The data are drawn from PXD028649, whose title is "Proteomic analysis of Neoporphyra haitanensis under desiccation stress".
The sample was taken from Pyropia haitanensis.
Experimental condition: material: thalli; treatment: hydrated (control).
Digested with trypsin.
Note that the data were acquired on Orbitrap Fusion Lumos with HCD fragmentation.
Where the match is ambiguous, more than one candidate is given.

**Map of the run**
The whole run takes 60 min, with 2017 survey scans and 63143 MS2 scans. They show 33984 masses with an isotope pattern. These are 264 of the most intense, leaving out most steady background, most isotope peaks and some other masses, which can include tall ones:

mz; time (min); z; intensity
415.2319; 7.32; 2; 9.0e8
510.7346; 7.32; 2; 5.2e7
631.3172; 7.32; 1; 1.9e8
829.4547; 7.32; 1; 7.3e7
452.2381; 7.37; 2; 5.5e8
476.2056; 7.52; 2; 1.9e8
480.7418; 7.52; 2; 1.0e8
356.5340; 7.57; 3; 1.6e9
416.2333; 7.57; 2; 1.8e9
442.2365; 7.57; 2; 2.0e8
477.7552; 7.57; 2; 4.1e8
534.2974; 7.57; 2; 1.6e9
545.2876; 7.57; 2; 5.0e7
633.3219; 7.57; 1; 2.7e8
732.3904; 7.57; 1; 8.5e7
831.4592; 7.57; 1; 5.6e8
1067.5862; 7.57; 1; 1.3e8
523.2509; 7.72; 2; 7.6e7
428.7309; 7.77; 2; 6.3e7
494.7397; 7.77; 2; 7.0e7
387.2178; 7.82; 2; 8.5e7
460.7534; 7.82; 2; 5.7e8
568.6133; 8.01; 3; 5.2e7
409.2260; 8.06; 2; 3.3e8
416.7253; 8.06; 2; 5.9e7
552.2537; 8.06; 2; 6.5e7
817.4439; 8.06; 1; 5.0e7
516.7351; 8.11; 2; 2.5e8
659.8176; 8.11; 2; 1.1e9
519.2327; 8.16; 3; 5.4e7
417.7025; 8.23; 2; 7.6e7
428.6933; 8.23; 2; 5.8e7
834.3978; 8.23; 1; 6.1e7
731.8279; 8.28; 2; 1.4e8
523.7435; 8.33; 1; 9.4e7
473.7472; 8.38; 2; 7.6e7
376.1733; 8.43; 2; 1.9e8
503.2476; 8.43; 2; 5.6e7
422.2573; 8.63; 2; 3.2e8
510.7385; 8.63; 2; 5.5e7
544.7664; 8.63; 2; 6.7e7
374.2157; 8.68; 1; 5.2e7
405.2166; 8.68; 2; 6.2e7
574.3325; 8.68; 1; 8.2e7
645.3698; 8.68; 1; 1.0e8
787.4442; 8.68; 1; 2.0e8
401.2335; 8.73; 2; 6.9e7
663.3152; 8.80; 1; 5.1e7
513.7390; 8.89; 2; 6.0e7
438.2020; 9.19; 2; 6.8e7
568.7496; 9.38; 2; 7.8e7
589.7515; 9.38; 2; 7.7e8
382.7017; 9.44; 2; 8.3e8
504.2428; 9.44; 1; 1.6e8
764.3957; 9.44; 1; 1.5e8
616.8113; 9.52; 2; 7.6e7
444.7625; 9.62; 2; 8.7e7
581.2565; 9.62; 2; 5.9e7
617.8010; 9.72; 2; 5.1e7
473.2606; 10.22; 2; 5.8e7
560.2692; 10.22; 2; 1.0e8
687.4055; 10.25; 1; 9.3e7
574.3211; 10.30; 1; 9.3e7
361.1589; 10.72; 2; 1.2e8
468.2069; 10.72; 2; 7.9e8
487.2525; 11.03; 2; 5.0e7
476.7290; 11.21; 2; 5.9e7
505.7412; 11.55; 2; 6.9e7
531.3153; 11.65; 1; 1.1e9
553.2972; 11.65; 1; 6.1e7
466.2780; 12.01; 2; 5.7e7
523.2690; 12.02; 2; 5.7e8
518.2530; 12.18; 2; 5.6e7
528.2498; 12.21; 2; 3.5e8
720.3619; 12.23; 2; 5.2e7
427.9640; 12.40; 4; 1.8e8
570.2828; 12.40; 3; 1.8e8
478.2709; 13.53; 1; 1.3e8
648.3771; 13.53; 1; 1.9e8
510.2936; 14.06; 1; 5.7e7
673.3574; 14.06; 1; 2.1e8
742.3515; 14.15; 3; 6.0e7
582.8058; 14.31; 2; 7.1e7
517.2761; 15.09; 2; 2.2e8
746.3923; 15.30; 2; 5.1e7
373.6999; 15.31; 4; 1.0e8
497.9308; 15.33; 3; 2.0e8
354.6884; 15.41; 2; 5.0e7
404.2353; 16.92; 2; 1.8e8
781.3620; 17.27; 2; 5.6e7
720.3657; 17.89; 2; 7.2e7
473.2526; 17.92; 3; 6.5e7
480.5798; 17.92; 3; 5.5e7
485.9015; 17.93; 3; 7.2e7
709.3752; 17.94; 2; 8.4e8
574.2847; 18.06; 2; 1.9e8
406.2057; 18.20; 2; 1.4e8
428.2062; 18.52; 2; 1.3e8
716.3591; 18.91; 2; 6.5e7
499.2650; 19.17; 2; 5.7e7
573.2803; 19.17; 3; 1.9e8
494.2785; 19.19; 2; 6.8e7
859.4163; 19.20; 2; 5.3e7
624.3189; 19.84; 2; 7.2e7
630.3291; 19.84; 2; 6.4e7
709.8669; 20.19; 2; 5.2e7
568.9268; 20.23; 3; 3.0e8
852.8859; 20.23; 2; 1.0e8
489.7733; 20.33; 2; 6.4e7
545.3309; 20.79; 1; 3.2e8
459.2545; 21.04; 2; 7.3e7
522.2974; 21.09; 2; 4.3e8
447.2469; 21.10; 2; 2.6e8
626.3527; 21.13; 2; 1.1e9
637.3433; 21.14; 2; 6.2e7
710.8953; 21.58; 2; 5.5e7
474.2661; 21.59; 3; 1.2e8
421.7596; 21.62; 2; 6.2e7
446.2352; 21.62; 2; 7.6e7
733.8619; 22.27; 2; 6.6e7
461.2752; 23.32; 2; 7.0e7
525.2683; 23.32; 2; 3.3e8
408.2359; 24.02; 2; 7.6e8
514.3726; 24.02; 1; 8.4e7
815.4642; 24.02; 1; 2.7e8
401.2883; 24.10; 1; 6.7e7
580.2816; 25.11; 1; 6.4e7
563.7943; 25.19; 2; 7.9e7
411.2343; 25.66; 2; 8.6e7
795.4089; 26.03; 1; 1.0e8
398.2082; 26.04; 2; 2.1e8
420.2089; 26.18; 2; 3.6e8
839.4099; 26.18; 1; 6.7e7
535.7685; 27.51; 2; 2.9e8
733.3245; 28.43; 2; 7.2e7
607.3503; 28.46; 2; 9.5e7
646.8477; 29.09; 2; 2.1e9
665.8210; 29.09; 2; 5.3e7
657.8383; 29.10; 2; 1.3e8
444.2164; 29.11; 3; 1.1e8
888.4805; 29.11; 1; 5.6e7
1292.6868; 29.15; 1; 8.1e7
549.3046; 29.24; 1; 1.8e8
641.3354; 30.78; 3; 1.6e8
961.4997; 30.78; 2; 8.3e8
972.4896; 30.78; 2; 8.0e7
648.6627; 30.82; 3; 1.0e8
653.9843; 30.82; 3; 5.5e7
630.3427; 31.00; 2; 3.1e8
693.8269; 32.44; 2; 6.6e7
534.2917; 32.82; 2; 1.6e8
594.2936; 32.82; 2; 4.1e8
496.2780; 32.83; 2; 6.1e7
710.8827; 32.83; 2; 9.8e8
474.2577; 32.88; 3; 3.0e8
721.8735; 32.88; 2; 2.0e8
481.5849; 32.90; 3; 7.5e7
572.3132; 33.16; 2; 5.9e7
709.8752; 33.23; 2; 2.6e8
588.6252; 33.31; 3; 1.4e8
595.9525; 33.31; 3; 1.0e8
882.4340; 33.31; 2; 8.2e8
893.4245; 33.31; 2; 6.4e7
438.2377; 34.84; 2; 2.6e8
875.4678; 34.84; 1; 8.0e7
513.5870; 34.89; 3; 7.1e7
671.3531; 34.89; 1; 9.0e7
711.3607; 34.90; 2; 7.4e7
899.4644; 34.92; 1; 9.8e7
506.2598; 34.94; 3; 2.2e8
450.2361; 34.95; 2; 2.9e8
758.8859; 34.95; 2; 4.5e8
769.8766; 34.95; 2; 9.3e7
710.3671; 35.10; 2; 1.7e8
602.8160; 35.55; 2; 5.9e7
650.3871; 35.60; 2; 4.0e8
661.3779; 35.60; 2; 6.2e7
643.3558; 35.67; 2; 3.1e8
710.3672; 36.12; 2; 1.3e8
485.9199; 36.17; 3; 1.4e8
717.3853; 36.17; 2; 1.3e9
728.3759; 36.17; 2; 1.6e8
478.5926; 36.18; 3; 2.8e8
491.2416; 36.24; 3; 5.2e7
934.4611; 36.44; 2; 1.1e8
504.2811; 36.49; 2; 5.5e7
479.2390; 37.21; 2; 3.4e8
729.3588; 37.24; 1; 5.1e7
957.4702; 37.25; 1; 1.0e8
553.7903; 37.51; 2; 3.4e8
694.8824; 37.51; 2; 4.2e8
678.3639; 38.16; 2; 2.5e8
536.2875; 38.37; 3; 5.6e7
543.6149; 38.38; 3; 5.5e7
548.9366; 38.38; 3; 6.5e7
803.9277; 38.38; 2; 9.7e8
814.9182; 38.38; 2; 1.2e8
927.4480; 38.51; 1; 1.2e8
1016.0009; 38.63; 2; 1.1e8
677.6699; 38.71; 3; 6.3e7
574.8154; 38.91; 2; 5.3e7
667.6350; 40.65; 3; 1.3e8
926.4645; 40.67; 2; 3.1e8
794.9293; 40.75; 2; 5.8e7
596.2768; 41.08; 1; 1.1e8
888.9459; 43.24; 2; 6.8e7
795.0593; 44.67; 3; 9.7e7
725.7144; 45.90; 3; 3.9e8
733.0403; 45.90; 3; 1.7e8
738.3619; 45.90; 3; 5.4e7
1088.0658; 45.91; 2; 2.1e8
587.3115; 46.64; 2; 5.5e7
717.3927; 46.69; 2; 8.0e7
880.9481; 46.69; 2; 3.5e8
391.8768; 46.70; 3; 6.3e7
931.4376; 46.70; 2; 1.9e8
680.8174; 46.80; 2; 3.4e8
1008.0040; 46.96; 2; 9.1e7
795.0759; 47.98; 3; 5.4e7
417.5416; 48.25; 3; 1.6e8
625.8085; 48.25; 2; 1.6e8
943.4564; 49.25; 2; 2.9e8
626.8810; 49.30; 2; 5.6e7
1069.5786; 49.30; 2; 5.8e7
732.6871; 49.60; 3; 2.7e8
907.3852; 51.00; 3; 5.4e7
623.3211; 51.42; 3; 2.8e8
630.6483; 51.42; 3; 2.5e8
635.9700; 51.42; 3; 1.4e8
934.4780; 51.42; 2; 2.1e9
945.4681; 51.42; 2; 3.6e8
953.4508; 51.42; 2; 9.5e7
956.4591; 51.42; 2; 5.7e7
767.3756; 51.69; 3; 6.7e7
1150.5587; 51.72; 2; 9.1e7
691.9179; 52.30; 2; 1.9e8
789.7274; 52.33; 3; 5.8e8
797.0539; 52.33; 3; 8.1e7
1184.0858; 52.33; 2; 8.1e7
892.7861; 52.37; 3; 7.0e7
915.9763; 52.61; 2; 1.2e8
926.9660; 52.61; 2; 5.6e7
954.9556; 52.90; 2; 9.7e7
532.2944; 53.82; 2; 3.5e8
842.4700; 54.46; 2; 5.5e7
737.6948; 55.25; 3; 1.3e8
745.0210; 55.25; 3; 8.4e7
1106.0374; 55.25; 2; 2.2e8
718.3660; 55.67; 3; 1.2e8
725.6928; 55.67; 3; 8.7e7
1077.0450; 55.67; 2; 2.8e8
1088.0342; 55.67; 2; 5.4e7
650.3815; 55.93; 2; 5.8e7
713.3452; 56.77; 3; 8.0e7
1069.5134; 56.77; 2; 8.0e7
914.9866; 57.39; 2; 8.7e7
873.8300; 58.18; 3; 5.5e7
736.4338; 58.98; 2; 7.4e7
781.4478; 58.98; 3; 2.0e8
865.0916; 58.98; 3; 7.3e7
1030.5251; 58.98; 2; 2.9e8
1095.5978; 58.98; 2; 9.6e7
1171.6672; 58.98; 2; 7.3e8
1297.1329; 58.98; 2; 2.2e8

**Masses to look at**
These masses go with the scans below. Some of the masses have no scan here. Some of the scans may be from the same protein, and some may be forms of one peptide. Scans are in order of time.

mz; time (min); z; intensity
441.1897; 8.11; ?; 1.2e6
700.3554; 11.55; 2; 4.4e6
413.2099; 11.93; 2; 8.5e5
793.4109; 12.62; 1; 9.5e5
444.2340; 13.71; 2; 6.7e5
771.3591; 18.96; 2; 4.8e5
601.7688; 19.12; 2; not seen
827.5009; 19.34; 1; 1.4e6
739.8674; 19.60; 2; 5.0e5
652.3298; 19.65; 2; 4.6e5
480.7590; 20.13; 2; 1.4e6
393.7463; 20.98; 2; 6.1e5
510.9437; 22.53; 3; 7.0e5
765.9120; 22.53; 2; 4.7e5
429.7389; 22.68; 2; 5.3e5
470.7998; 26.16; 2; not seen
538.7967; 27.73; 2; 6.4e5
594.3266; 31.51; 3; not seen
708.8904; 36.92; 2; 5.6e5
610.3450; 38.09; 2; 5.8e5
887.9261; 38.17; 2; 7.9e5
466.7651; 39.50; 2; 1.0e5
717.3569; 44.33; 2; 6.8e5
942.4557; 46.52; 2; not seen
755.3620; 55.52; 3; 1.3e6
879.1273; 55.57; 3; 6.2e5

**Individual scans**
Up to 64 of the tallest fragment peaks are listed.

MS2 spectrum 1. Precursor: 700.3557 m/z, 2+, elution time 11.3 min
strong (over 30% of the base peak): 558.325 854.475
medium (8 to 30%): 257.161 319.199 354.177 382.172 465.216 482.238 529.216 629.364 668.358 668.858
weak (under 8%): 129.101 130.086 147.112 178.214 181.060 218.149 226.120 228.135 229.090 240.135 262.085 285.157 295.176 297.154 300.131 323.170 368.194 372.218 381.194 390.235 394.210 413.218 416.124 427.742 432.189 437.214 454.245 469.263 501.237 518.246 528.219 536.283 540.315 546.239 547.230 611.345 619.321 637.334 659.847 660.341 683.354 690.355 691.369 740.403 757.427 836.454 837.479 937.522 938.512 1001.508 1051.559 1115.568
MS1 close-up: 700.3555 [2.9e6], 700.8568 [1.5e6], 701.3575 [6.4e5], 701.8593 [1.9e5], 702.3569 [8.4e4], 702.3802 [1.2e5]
Matched peaks: 147.11: y1, 218.15: y2, 319.20: y3, 390.24: y4, 558.33: y6, 629.36: y7, 757.43: y8, 854.48: y9, 427.74: y9(2+), 1001.51: y10, 1115.57: y11, 285.16: b4, 546.24: b6, 129.10: y1-18, 130.09: y1-17, 372.22: y4-18, 540.32: y6-18, 611.35: y7-18, 740.40: y8-17, 836.45: y9-18, 1051.56: y11-64, 381.19: b5-18, 382.17: b5-17, 482.24: b6-64, 528.22: b6-18, 529.22: b6-17, 257.16: a4, 668.36: p-64(2+), 226.12: internal-PQ, 228.14: internal-LN, 240.14: internal-APA, 262.09: internal-NM(ox), 297.15: internal-PQA, 368.19: internal-QAPA, 394.21: internal-PQAP, 536.28: internal-PQAPAA, 668.86: p-64(2+)+i
Possible peptides:
#1 GGGLNM(ox)PQAPAATAK (prob. 99%)
From: Uncharacterized protein (I4F81_010423, A0ACC3CD66, Pyropia yezoensis)

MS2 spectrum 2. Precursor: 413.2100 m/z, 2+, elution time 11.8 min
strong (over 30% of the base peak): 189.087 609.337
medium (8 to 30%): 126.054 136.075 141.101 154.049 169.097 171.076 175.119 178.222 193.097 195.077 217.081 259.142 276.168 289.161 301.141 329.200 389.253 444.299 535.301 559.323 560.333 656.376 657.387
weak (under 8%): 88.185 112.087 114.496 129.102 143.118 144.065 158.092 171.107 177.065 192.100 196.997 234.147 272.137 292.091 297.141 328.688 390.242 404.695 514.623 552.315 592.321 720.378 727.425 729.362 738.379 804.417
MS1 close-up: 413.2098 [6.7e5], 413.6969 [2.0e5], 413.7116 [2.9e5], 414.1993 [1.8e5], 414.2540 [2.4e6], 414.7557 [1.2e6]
Matched peaks: 175.12: y1, 276.17: y2, 389.25: y3, 552.32: y4, 609.34: y5, 738.38: y6, 217.08: b2, 158.09: y1-17, 259.14: y2-17, 189.09: a2, 404.70: p-17(2+), 112.09: imm. R-17, 136.08: imm. Y
Possible peptides:
#1 SEGYLTR (prob. 99%)
From: Small ribosomal subunit protein uS9c (rps9, Q1XDJ7, Pyropia yezoensis)

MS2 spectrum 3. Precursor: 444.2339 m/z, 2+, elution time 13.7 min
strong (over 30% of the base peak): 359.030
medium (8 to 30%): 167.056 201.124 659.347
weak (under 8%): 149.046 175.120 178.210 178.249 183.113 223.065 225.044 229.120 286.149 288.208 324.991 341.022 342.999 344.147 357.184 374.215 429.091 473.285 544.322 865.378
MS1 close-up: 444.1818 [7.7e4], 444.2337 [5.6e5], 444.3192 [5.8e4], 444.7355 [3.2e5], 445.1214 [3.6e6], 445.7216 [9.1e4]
Matched peaks: 175.12: y1, 374.22: y3, 473.29: y4, 544.32: y5, 659.35: y6, 229.12: b2, 344.15: b3, 286.15: y2-17, 201.12: a2
Possible peptides:
#1 DLDAVAQR (prob. 99%)
From: Uncharacterized protein (I4F81_008824, A0ACC3C8N0, Pyropia yezoensis)

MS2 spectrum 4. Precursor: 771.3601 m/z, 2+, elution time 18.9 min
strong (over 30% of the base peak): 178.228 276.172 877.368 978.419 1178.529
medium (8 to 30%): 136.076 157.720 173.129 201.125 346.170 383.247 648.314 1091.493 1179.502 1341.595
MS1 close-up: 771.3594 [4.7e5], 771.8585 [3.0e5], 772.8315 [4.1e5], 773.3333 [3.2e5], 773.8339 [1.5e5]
Matched peaks: 276.17: y2, 877.37: y7, 978.42: y8, 1091.49: y9, 1178.53: y10, 1341.60: y11, 201.13: b2, 346.17: b3-18, 173.13: a2, 136.08: imm. Y
Possible peptides:
#1 VTYSLTNDQEDTR (prob. 99%)
From: Uncharacterized protein (I4F81_012111, A0ACC3CH98, Pyropia yezoensis)

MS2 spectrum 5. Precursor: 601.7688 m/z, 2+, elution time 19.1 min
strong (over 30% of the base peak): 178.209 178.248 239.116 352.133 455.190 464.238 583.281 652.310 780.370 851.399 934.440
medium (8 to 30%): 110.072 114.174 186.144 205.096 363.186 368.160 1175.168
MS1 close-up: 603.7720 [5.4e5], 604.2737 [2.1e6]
Matched peaks: 652.31: y6, 780.37: y7, 851.40: y8, 205.10: b2, 352.13: b3, 934.44: y9-64
Possible peptides:
#1 GFM(ox)AQGGDFTR (prob. 90%)
From: Uncharacterized protein (I4F81_010742, A0ACC3CD97, Pyropia yezoensis)

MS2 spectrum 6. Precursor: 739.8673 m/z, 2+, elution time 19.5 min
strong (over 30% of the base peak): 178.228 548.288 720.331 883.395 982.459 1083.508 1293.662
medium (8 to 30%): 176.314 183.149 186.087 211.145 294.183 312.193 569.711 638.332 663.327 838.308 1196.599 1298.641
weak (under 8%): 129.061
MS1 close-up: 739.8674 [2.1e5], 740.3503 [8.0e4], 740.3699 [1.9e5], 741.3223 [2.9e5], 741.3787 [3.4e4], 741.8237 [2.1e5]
Matched peaks: 548.29: y5, 720.33: y7, 883.40: y8, 982.46: y9, 1083.51: y10, 1196.60: y11, 1293.66: y12, 186.09: b2, 638.33: y12-18(2+), 183.15: internal-PL-28, 211.15: internal-PL, 294.18: internal-PLT-18, 312.19: internal-PLT
Possible peptides:
#1 GQPLTVYGDGSQTR (prob. 99%)
From: Uncharacterized protein (I4F81_009595, A0ACC3CAE8, Pyropia yezoensis)

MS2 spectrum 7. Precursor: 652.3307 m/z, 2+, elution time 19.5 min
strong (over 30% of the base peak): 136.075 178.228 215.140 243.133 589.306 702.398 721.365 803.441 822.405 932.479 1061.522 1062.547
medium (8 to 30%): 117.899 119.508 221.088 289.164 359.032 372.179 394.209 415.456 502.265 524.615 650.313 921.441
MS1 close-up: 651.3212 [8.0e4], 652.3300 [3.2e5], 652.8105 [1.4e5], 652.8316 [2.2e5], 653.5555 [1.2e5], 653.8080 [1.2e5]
Matched peaks: 289.16: y3, 502.27: y5, 589.31: y6, 702.40: y7, 803.44: y8, 932.48: y9, 1061.52: y10, 243.13: b2, 372.18: b3, 215.14: a2
Possible peptides:
#1 LEEETLSNVGGR (prob. 99%)
From: Uncharacterized protein (I4F81_008824, A0ACC3C8N0, Pyropia yezoensis)

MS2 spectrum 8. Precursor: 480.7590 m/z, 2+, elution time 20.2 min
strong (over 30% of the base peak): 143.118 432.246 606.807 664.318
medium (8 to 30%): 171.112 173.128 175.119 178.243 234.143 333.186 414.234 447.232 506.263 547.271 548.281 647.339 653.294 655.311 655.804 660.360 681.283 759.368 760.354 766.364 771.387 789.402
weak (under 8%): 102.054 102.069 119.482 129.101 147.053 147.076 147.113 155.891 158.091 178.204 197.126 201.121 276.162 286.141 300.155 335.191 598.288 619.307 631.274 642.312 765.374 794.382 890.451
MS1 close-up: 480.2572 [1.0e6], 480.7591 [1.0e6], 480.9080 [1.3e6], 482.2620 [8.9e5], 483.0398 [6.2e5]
Matched peaks: 147.11: y1, 234.14: y2, 335.19: y3, 432.25: y4, 547.27: y5, 660.36: y6, 789.40: y7, 171.11: b2, 300.16: b3, 129.10: y1-18, 414.23: y4-18, 771.39: y7-18, 143.12: a2, 286.14: internal-PTS, 102.05: imm. E
Possible peptides:
#1 GLEIDPTSK via the M+1 peak (prob. 99%)
From: Uncharacterized protein (I4F81_002196, A0ACC3BPD6, Pyropia yezoensis)

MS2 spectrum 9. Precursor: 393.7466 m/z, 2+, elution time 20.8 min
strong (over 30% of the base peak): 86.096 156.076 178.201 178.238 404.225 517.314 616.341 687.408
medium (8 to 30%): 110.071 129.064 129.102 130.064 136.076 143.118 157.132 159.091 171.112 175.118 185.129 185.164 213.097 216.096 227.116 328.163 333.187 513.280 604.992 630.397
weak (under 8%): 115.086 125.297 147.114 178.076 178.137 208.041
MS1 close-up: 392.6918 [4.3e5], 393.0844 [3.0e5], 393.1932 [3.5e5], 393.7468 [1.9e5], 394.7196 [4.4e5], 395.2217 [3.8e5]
Matched peaks: 175.12: y1, 333.19: y3, 404.23: y4, 517.31: y5, 630.40: y6, 687.41: y7, 129.10: a2, 86.10: imm. L/I
Possible peptides:
#1 VGLLASAR (prob. 95%)
From: Uncharacterized protein (I4F81_008824, A0ACC3C8N0, Pyropia yezoensis)

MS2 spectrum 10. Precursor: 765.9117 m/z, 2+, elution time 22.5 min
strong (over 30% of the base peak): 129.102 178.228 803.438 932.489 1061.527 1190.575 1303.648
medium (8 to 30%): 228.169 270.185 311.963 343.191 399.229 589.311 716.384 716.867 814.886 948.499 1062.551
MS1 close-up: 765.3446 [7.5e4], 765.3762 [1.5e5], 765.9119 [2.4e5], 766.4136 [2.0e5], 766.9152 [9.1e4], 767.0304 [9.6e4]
Compared with scan 7, the neutral mass is about 227.16 Da heavier. The peaks in common include that scan's y6, y8, y9 and y10.
Matched peaks: 589.31: y6, 803.44: y8, 932.49: y9, 1061.53: y10, 1190.58: y11, 1303.65: y12, 716.38: y13(2+), 228.17: b2, 343.19: y7-17(2+)
Possible peptides:
#1 VKLEEETLSNVGGR (prob. 99%)
From: Uncharacterized protein (I4F81_008824, A0ACC3C8N0, Pyropia yezoensis)

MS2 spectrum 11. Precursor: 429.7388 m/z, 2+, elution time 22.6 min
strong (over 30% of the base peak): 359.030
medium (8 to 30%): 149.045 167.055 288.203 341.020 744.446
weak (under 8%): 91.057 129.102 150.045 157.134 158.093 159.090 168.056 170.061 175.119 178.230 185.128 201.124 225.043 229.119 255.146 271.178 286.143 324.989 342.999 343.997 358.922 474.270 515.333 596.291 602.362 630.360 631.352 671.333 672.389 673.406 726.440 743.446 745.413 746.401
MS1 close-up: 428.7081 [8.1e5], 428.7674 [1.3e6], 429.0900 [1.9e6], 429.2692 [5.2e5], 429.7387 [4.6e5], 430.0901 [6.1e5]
Matched peaks: 175.12: y1, 288.20: y2, 474.27: y4, 630.36: y6, 229.12: b2, 286.14: b3, 158.09: y1-17, 271.18: y2-17, 201.12: a2
Possible peptides:
#1 LDGVADLR (prob. 75%)
#2 another sequence or form (prob. 25%)
From: Uncharacterized protein (I4F81_008824, A0ACC3C8N0, Pyropia yezoensis), if the peptide is right

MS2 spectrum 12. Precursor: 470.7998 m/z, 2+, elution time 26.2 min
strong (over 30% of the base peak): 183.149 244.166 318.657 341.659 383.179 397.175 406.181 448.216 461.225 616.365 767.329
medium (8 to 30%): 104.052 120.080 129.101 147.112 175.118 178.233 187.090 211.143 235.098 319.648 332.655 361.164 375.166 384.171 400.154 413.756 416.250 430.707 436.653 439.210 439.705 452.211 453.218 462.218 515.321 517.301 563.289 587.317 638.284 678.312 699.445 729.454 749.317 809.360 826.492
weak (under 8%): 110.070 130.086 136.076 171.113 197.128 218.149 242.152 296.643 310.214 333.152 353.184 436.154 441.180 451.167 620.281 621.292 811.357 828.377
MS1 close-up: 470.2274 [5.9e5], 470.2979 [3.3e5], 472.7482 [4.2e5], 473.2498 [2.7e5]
Matched peaks: 147.11: y1, 218.15: y2, 416.25: y4, 517.30: y5, 616.37: y6, 729.45: y7, 826.49: y8, 413.76: y8(2+), 211.14: b2, 129.10: y1-18, 130.09: y1-17, 183.15: a2
Possible peptides:
#1 LPLVTPTAK via the M+1 peak (prob. 99%)
From: Uncharacterized protein (I4F81_007260, A0ACC3C434, Pyropia yezoensis)

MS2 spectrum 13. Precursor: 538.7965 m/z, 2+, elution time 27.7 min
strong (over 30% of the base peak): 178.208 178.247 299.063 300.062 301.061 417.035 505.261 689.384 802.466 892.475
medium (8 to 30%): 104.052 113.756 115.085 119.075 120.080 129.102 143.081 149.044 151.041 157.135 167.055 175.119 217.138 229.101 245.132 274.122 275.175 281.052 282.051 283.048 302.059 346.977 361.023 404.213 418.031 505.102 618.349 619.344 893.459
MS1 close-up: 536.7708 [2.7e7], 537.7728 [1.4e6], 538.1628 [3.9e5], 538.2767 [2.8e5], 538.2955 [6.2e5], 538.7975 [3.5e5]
Matched peaks: 275.18: y2, 404.21: y3, 505.26: y4, 618.35: y5, 689.38: y6, 802.47: y7, 143.08: b2, 274.12: b3, 129.10: y1-18, 115.09: a2, 104.05: imm. M
Possible peptides:
#1 AAMLALTEQK via the M+1 peak (prob. 99%)
From: Uncharacterized protein (I4F81_002947, A0ACC3BRY9, Pyropia yezoensis)

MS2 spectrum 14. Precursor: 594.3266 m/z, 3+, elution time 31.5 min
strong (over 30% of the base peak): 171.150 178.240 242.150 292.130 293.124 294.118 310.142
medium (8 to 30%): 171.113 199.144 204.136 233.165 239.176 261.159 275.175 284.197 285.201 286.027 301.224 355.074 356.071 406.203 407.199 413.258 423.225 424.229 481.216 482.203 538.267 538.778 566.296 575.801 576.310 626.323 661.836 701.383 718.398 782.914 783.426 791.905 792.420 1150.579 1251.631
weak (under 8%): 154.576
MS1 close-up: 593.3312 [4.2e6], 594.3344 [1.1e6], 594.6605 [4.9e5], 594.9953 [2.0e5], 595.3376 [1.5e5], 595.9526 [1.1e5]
Matched peaks: 204.14: y2, 275.18: y3, 701.38: y7, 1150.58: y11, 575.80: y11(2+), 1251.63: y12, 626.32: y12(2+), 661.84: y13(2+), 791.91: y15(2+), 199.14: b2, 782.91: y15-18(2+), 171.15: a2, 242.15: internal-IAG
Possible peptides:
#1 VVFLATPTHNPDTIAGK (prob. 90%)
From: Uncharacterized protein (I4F81_010818, A0ACC3CEF9, Pyropia yezoensis)

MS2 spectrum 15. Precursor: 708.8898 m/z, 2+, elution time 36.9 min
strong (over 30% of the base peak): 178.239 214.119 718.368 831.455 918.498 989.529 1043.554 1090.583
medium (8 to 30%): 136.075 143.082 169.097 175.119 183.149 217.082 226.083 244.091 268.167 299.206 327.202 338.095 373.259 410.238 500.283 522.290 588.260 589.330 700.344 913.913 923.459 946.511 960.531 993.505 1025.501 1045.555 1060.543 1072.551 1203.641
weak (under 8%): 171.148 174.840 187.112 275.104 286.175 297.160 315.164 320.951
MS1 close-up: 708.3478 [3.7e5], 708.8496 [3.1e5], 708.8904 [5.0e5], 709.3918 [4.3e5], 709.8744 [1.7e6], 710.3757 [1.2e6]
Matched peaks: 175.12: y1, 373.26: y3, 589.33: y5, 718.37: y6, 831.46: y7, 918.50: y8, 989.53: y9, 1090.58: y10, 1203.64: y11, 143.08: b2, 214.12: b3, 327.20: b4, 1072.55: y10-18, 410.24: b5-18, 299.21: a4, 217.08: internal-TD, 268.17: internal-ALT-18, 286.18: internal-ALT
Possible peptides:
#1 AAALTASIETDVVR (prob. 99%)
From: Uncharacterized protein (I4F81_002947, A0ACC3BRY9, Pyropia yezoensis)

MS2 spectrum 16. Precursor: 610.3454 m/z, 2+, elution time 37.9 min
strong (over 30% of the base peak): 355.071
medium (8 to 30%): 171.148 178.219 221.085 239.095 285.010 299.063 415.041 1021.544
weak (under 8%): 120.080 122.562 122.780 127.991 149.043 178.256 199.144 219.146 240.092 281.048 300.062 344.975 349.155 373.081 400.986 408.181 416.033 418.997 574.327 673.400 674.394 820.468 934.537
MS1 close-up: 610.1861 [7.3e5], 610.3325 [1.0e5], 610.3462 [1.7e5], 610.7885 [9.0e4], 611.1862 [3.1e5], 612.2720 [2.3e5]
Matched peaks: 574.33: y5, 673.40: y6, 820.47: y7, 1021.54: y9, 199.14: b2, 171.15: a2, 120.08: imm. F
Possible peptides:
#1 VVSNFVSQALR (prob. 90%)
From: Uncharacterized protein (I4F81_009595, A0ACC3CAE8, Pyropia yezoensis)

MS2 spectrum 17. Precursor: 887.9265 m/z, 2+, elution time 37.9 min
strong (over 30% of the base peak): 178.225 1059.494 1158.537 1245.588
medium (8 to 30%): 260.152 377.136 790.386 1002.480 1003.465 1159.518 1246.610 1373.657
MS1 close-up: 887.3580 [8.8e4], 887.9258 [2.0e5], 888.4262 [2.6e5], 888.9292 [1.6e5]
Matched peaks: 790.39: y6, 1002.48: y8, 1059.49: y9, 1158.54: y10, 1245.59: y11, 1373.66: y12
Possible peptides:
#1 GGVSTQSVGPDYFYAAR (prob. 90%)
From: Uncharacterized protein (I4F81_005970, A0ACC3BZW3, Pyropia yezoensis)

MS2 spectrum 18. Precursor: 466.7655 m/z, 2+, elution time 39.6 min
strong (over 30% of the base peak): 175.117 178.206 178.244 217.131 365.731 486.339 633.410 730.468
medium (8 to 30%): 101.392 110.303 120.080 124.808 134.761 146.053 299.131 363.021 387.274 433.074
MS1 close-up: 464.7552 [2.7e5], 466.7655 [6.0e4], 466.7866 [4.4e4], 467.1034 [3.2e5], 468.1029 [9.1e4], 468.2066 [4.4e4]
Matched peaks: 175.12: y1, 387.27: y3, 486.34: y4, 633.41: y5, 730.47: y6, 365.73: y6(2+), 120.08: imm. F
Possible peptides:
#1 SDPFVVLR (prob. 95%)
From: Uncharacterized protein (I4F81_012084, A0ACC3CH69, Pyropia yezoensis)

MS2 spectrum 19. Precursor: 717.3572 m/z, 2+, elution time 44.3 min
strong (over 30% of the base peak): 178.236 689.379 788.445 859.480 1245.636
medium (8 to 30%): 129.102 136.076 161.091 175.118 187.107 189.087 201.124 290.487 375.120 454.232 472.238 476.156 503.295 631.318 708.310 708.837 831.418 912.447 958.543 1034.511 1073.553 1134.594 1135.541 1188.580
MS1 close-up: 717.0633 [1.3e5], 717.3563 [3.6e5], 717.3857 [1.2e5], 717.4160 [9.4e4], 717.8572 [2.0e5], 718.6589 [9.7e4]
Matched peaks: 175.12: y1, 503.30: y5, 689.38: y6, 788.45: y7, 859.48: y8, 958.54: y9, 1073.55: y10, 1188.58: y11, 1245.64: y12, 189.09: b2, 476.16: b5, 161.09: a2, 708.84: p-17(2+)
Possible peptides:
#1 TSGDDVAVWASGLR (prob. 99%)
From: Uncharacterized protein (I4F81_005970, A0ACC3BZW3, Pyropia yezoensis)

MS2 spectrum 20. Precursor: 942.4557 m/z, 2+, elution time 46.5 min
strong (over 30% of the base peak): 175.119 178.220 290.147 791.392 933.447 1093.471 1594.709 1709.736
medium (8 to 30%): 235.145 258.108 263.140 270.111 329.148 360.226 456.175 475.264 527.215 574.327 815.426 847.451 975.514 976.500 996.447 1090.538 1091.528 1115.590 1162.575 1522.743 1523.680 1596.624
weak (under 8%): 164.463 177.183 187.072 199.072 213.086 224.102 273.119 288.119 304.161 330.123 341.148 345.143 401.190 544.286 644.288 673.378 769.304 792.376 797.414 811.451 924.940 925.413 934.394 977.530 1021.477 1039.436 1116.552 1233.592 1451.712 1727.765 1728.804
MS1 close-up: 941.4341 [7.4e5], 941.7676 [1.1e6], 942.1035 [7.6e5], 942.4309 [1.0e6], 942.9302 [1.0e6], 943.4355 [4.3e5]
Matched peaks: no assignments
Possible peptides: no peptide assigned

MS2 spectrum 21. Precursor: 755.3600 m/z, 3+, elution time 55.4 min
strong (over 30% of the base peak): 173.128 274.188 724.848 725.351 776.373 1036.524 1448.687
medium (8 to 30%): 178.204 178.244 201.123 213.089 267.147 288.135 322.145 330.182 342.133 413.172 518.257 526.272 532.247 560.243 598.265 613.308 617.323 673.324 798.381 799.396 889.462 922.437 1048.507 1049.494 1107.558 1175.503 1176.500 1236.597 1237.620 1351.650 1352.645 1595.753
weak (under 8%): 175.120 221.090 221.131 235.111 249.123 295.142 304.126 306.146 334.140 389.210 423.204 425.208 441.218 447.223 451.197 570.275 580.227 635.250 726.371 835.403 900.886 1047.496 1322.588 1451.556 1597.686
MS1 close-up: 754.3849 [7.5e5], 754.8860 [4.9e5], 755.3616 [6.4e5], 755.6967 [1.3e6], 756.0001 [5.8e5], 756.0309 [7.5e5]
Matched peaks: 175.12: y1, 274.19: y2, 389.21: y3, 526.27: y4, 613.31: y5, 776.37: y6, 889.46: y7, 1036.52: y8, 1107.56: y9, 1236.60: y10, 1351.65: y11, 1448.69: y12, 724.85: y12(2+), 1595.75: y13, 798.38: y13(2+), 922.44: y15(2+), 201.12: b2, 173.13: a2, 213.09: internal-PD, 221.13: internal-TF-28, 249.12: internal-TF, 288.14: internal-GTF-18, 295.14: internal-FF, 306.15: internal-GTF, 342.13: internal-PDE, 673.32: internal-PDEAFL, 725.35: y12(2+)+i, 1352.65: y11+i
Possible peptides:
#1 SIYGTFFPDEAFLYSHDVR (prob. 99%)
From: Uncharacterized protein (I4F81_010742, A0ACC3CD97, Pyropia yezoensis)

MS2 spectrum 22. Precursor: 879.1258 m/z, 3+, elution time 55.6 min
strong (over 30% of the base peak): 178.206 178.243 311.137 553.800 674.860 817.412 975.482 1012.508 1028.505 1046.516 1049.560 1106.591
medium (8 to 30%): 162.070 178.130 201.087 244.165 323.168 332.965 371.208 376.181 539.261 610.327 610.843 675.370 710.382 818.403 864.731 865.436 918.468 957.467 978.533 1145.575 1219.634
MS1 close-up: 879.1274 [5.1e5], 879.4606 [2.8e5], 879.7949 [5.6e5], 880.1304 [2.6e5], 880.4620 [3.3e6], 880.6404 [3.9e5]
Matched peaks: 376.18: y4, 817.41: y9, 918.47: y10, 975.48: y11, 1046.52: y12, 1145.58: y13, 865.44: b9, 978.53: b10, 1049.56: b11, 1106.59: b12, 957.47: y11-18, 1028.51: y12-18, 675.37: b7-18, 201.09: internal-EA
Possible peptides:
#1 VPPQASLGDLAGLEAAVAGTPSGTVDGGK (prob. 90%)
From: Uncharacterized protein (I4F81_010818, A0ACC3CEF9, Pyropia yezoensis)

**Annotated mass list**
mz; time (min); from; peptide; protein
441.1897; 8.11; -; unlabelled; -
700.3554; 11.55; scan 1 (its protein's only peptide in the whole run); GGGLNM(ox)PQAPAATAK; Uncharacterized protein (A0ACC3CD66) (rests on one peptide)
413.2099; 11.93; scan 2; SEGYLTR; rps9
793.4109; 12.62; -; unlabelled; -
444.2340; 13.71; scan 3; DLDAVAQR; Uncharacterized protein (A0ACC3C8N0)
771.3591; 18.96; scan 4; VTYSLTNDQEDTR; Uncharacterized protein (A0ACC3CH98)
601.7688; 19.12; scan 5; GFM(ox)AQGGDFTR; Uncharacterized protein (A0ACC3CD97)
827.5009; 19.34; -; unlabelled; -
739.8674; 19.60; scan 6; GQPLTVYGDGSQTR; Uncharacterized protein (A0ACC3CAE8)
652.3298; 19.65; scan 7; LEEETLSNVGGR; Uncharacterized protein (A0ACC3C8N0)
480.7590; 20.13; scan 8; GLEIDPTSK via the M+1 peak; Uncharacterized protein (A0ACC3BPD6)
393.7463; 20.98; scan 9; VGLLASAR; Uncharacterized protein (A0ACC3C8N0)
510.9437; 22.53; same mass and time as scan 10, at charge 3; VKLEEETLSNVGGR; Uncharacterized protein (A0ACC3C8N0)
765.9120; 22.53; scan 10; VKLEEETLSNVGGR; Uncharacterized protein (A0ACC3C8N0)
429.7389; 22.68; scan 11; LDGVADLR (uncertain); Uncharacterized protein (A0ACC3C8N0), if the peptide is right
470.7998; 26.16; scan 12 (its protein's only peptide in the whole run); LPLVTPTAK via the M+1 peak; Uncharacterized protein (A0ACC3C434) (rests on one peptide)
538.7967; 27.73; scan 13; AAMLALTEQK via the M+1 peak; Uncharacterized protein (A0ACC3BRY9)
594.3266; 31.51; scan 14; VVFLATPTHNPDTIAGK; Uncharacterized protein (A0ACC3CEF9)
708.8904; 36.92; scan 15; AAALTASIETDVVR; Uncharacterized protein (A0ACC3BRY9)
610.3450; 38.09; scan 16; VVSNFVSQALR; Uncharacterized protein (A0ACC3CAE8)
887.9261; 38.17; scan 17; GGVSTQSVGPDYFYAAR; Uncharacterized protein (A0ACC3BZW3)
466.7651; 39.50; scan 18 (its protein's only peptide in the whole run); SDPFVVLR; Uncharacterized protein (A0ACC3CH69) (rests on one peptide)
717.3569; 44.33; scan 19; TSGDDVAVWASGLR; Uncharacterized protein (A0ACC3BZW3)
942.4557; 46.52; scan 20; unlabelled; -
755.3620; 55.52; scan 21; SIYGTFFPDEAFLYSHDVR; Uncharacterized protein (A0ACC3CD97)
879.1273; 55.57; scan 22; VPPQASLGDLAGLEAAVAGTPSGTVDGGK; Uncharacterized protein (A0ACC3CEF9)

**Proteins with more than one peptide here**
- Scans 3, 7, 9 and 10: 4 peptides of Uncharacterized protein (I4F81_008824, A0ACC3C8N0, Pyropia yezoensis). These scans cover residues 41-48, 53-60 and 117-130 of its 225 residues. Scan 11 may belong here too.
- Scans 5 and 21: 2 peptides of Uncharacterized protein (I4F81_010742, A0ACC3CD97, Pyropia yezoensis). These scans cover residues 215-225 and 233-251 of its 324 residues.
- Scans 6 and 16: 2 peptides of Uncharacterized protein (I4F81_009595, A0ACC3CAE8, Pyropia yezoensis). These scans cover residues 230-254 of its 368 residues.
- Scans 13 and 15: 2 peptides of Uncharacterized protein (I4F81_002947, A0ACC3BRY9, Pyropia yezoensis). These scans cover residues 385-394 and 520-533 of its 570 residues.
- Scans 14 and 22: 2 peptides of Uncharacterized protein (I4F81_010818, A0ACC3CEF9, Pyropia yezoensis). These scans cover residues 209-254 of its 389 residues.
- Scans 17 and 19: 2 peptides of Uncharacterized protein (I4F81_005970, A0ACC3BZW3, Pyropia yezoensis). These scans cover residues 1316-1329 and 1593-1609 of its 1609 residues.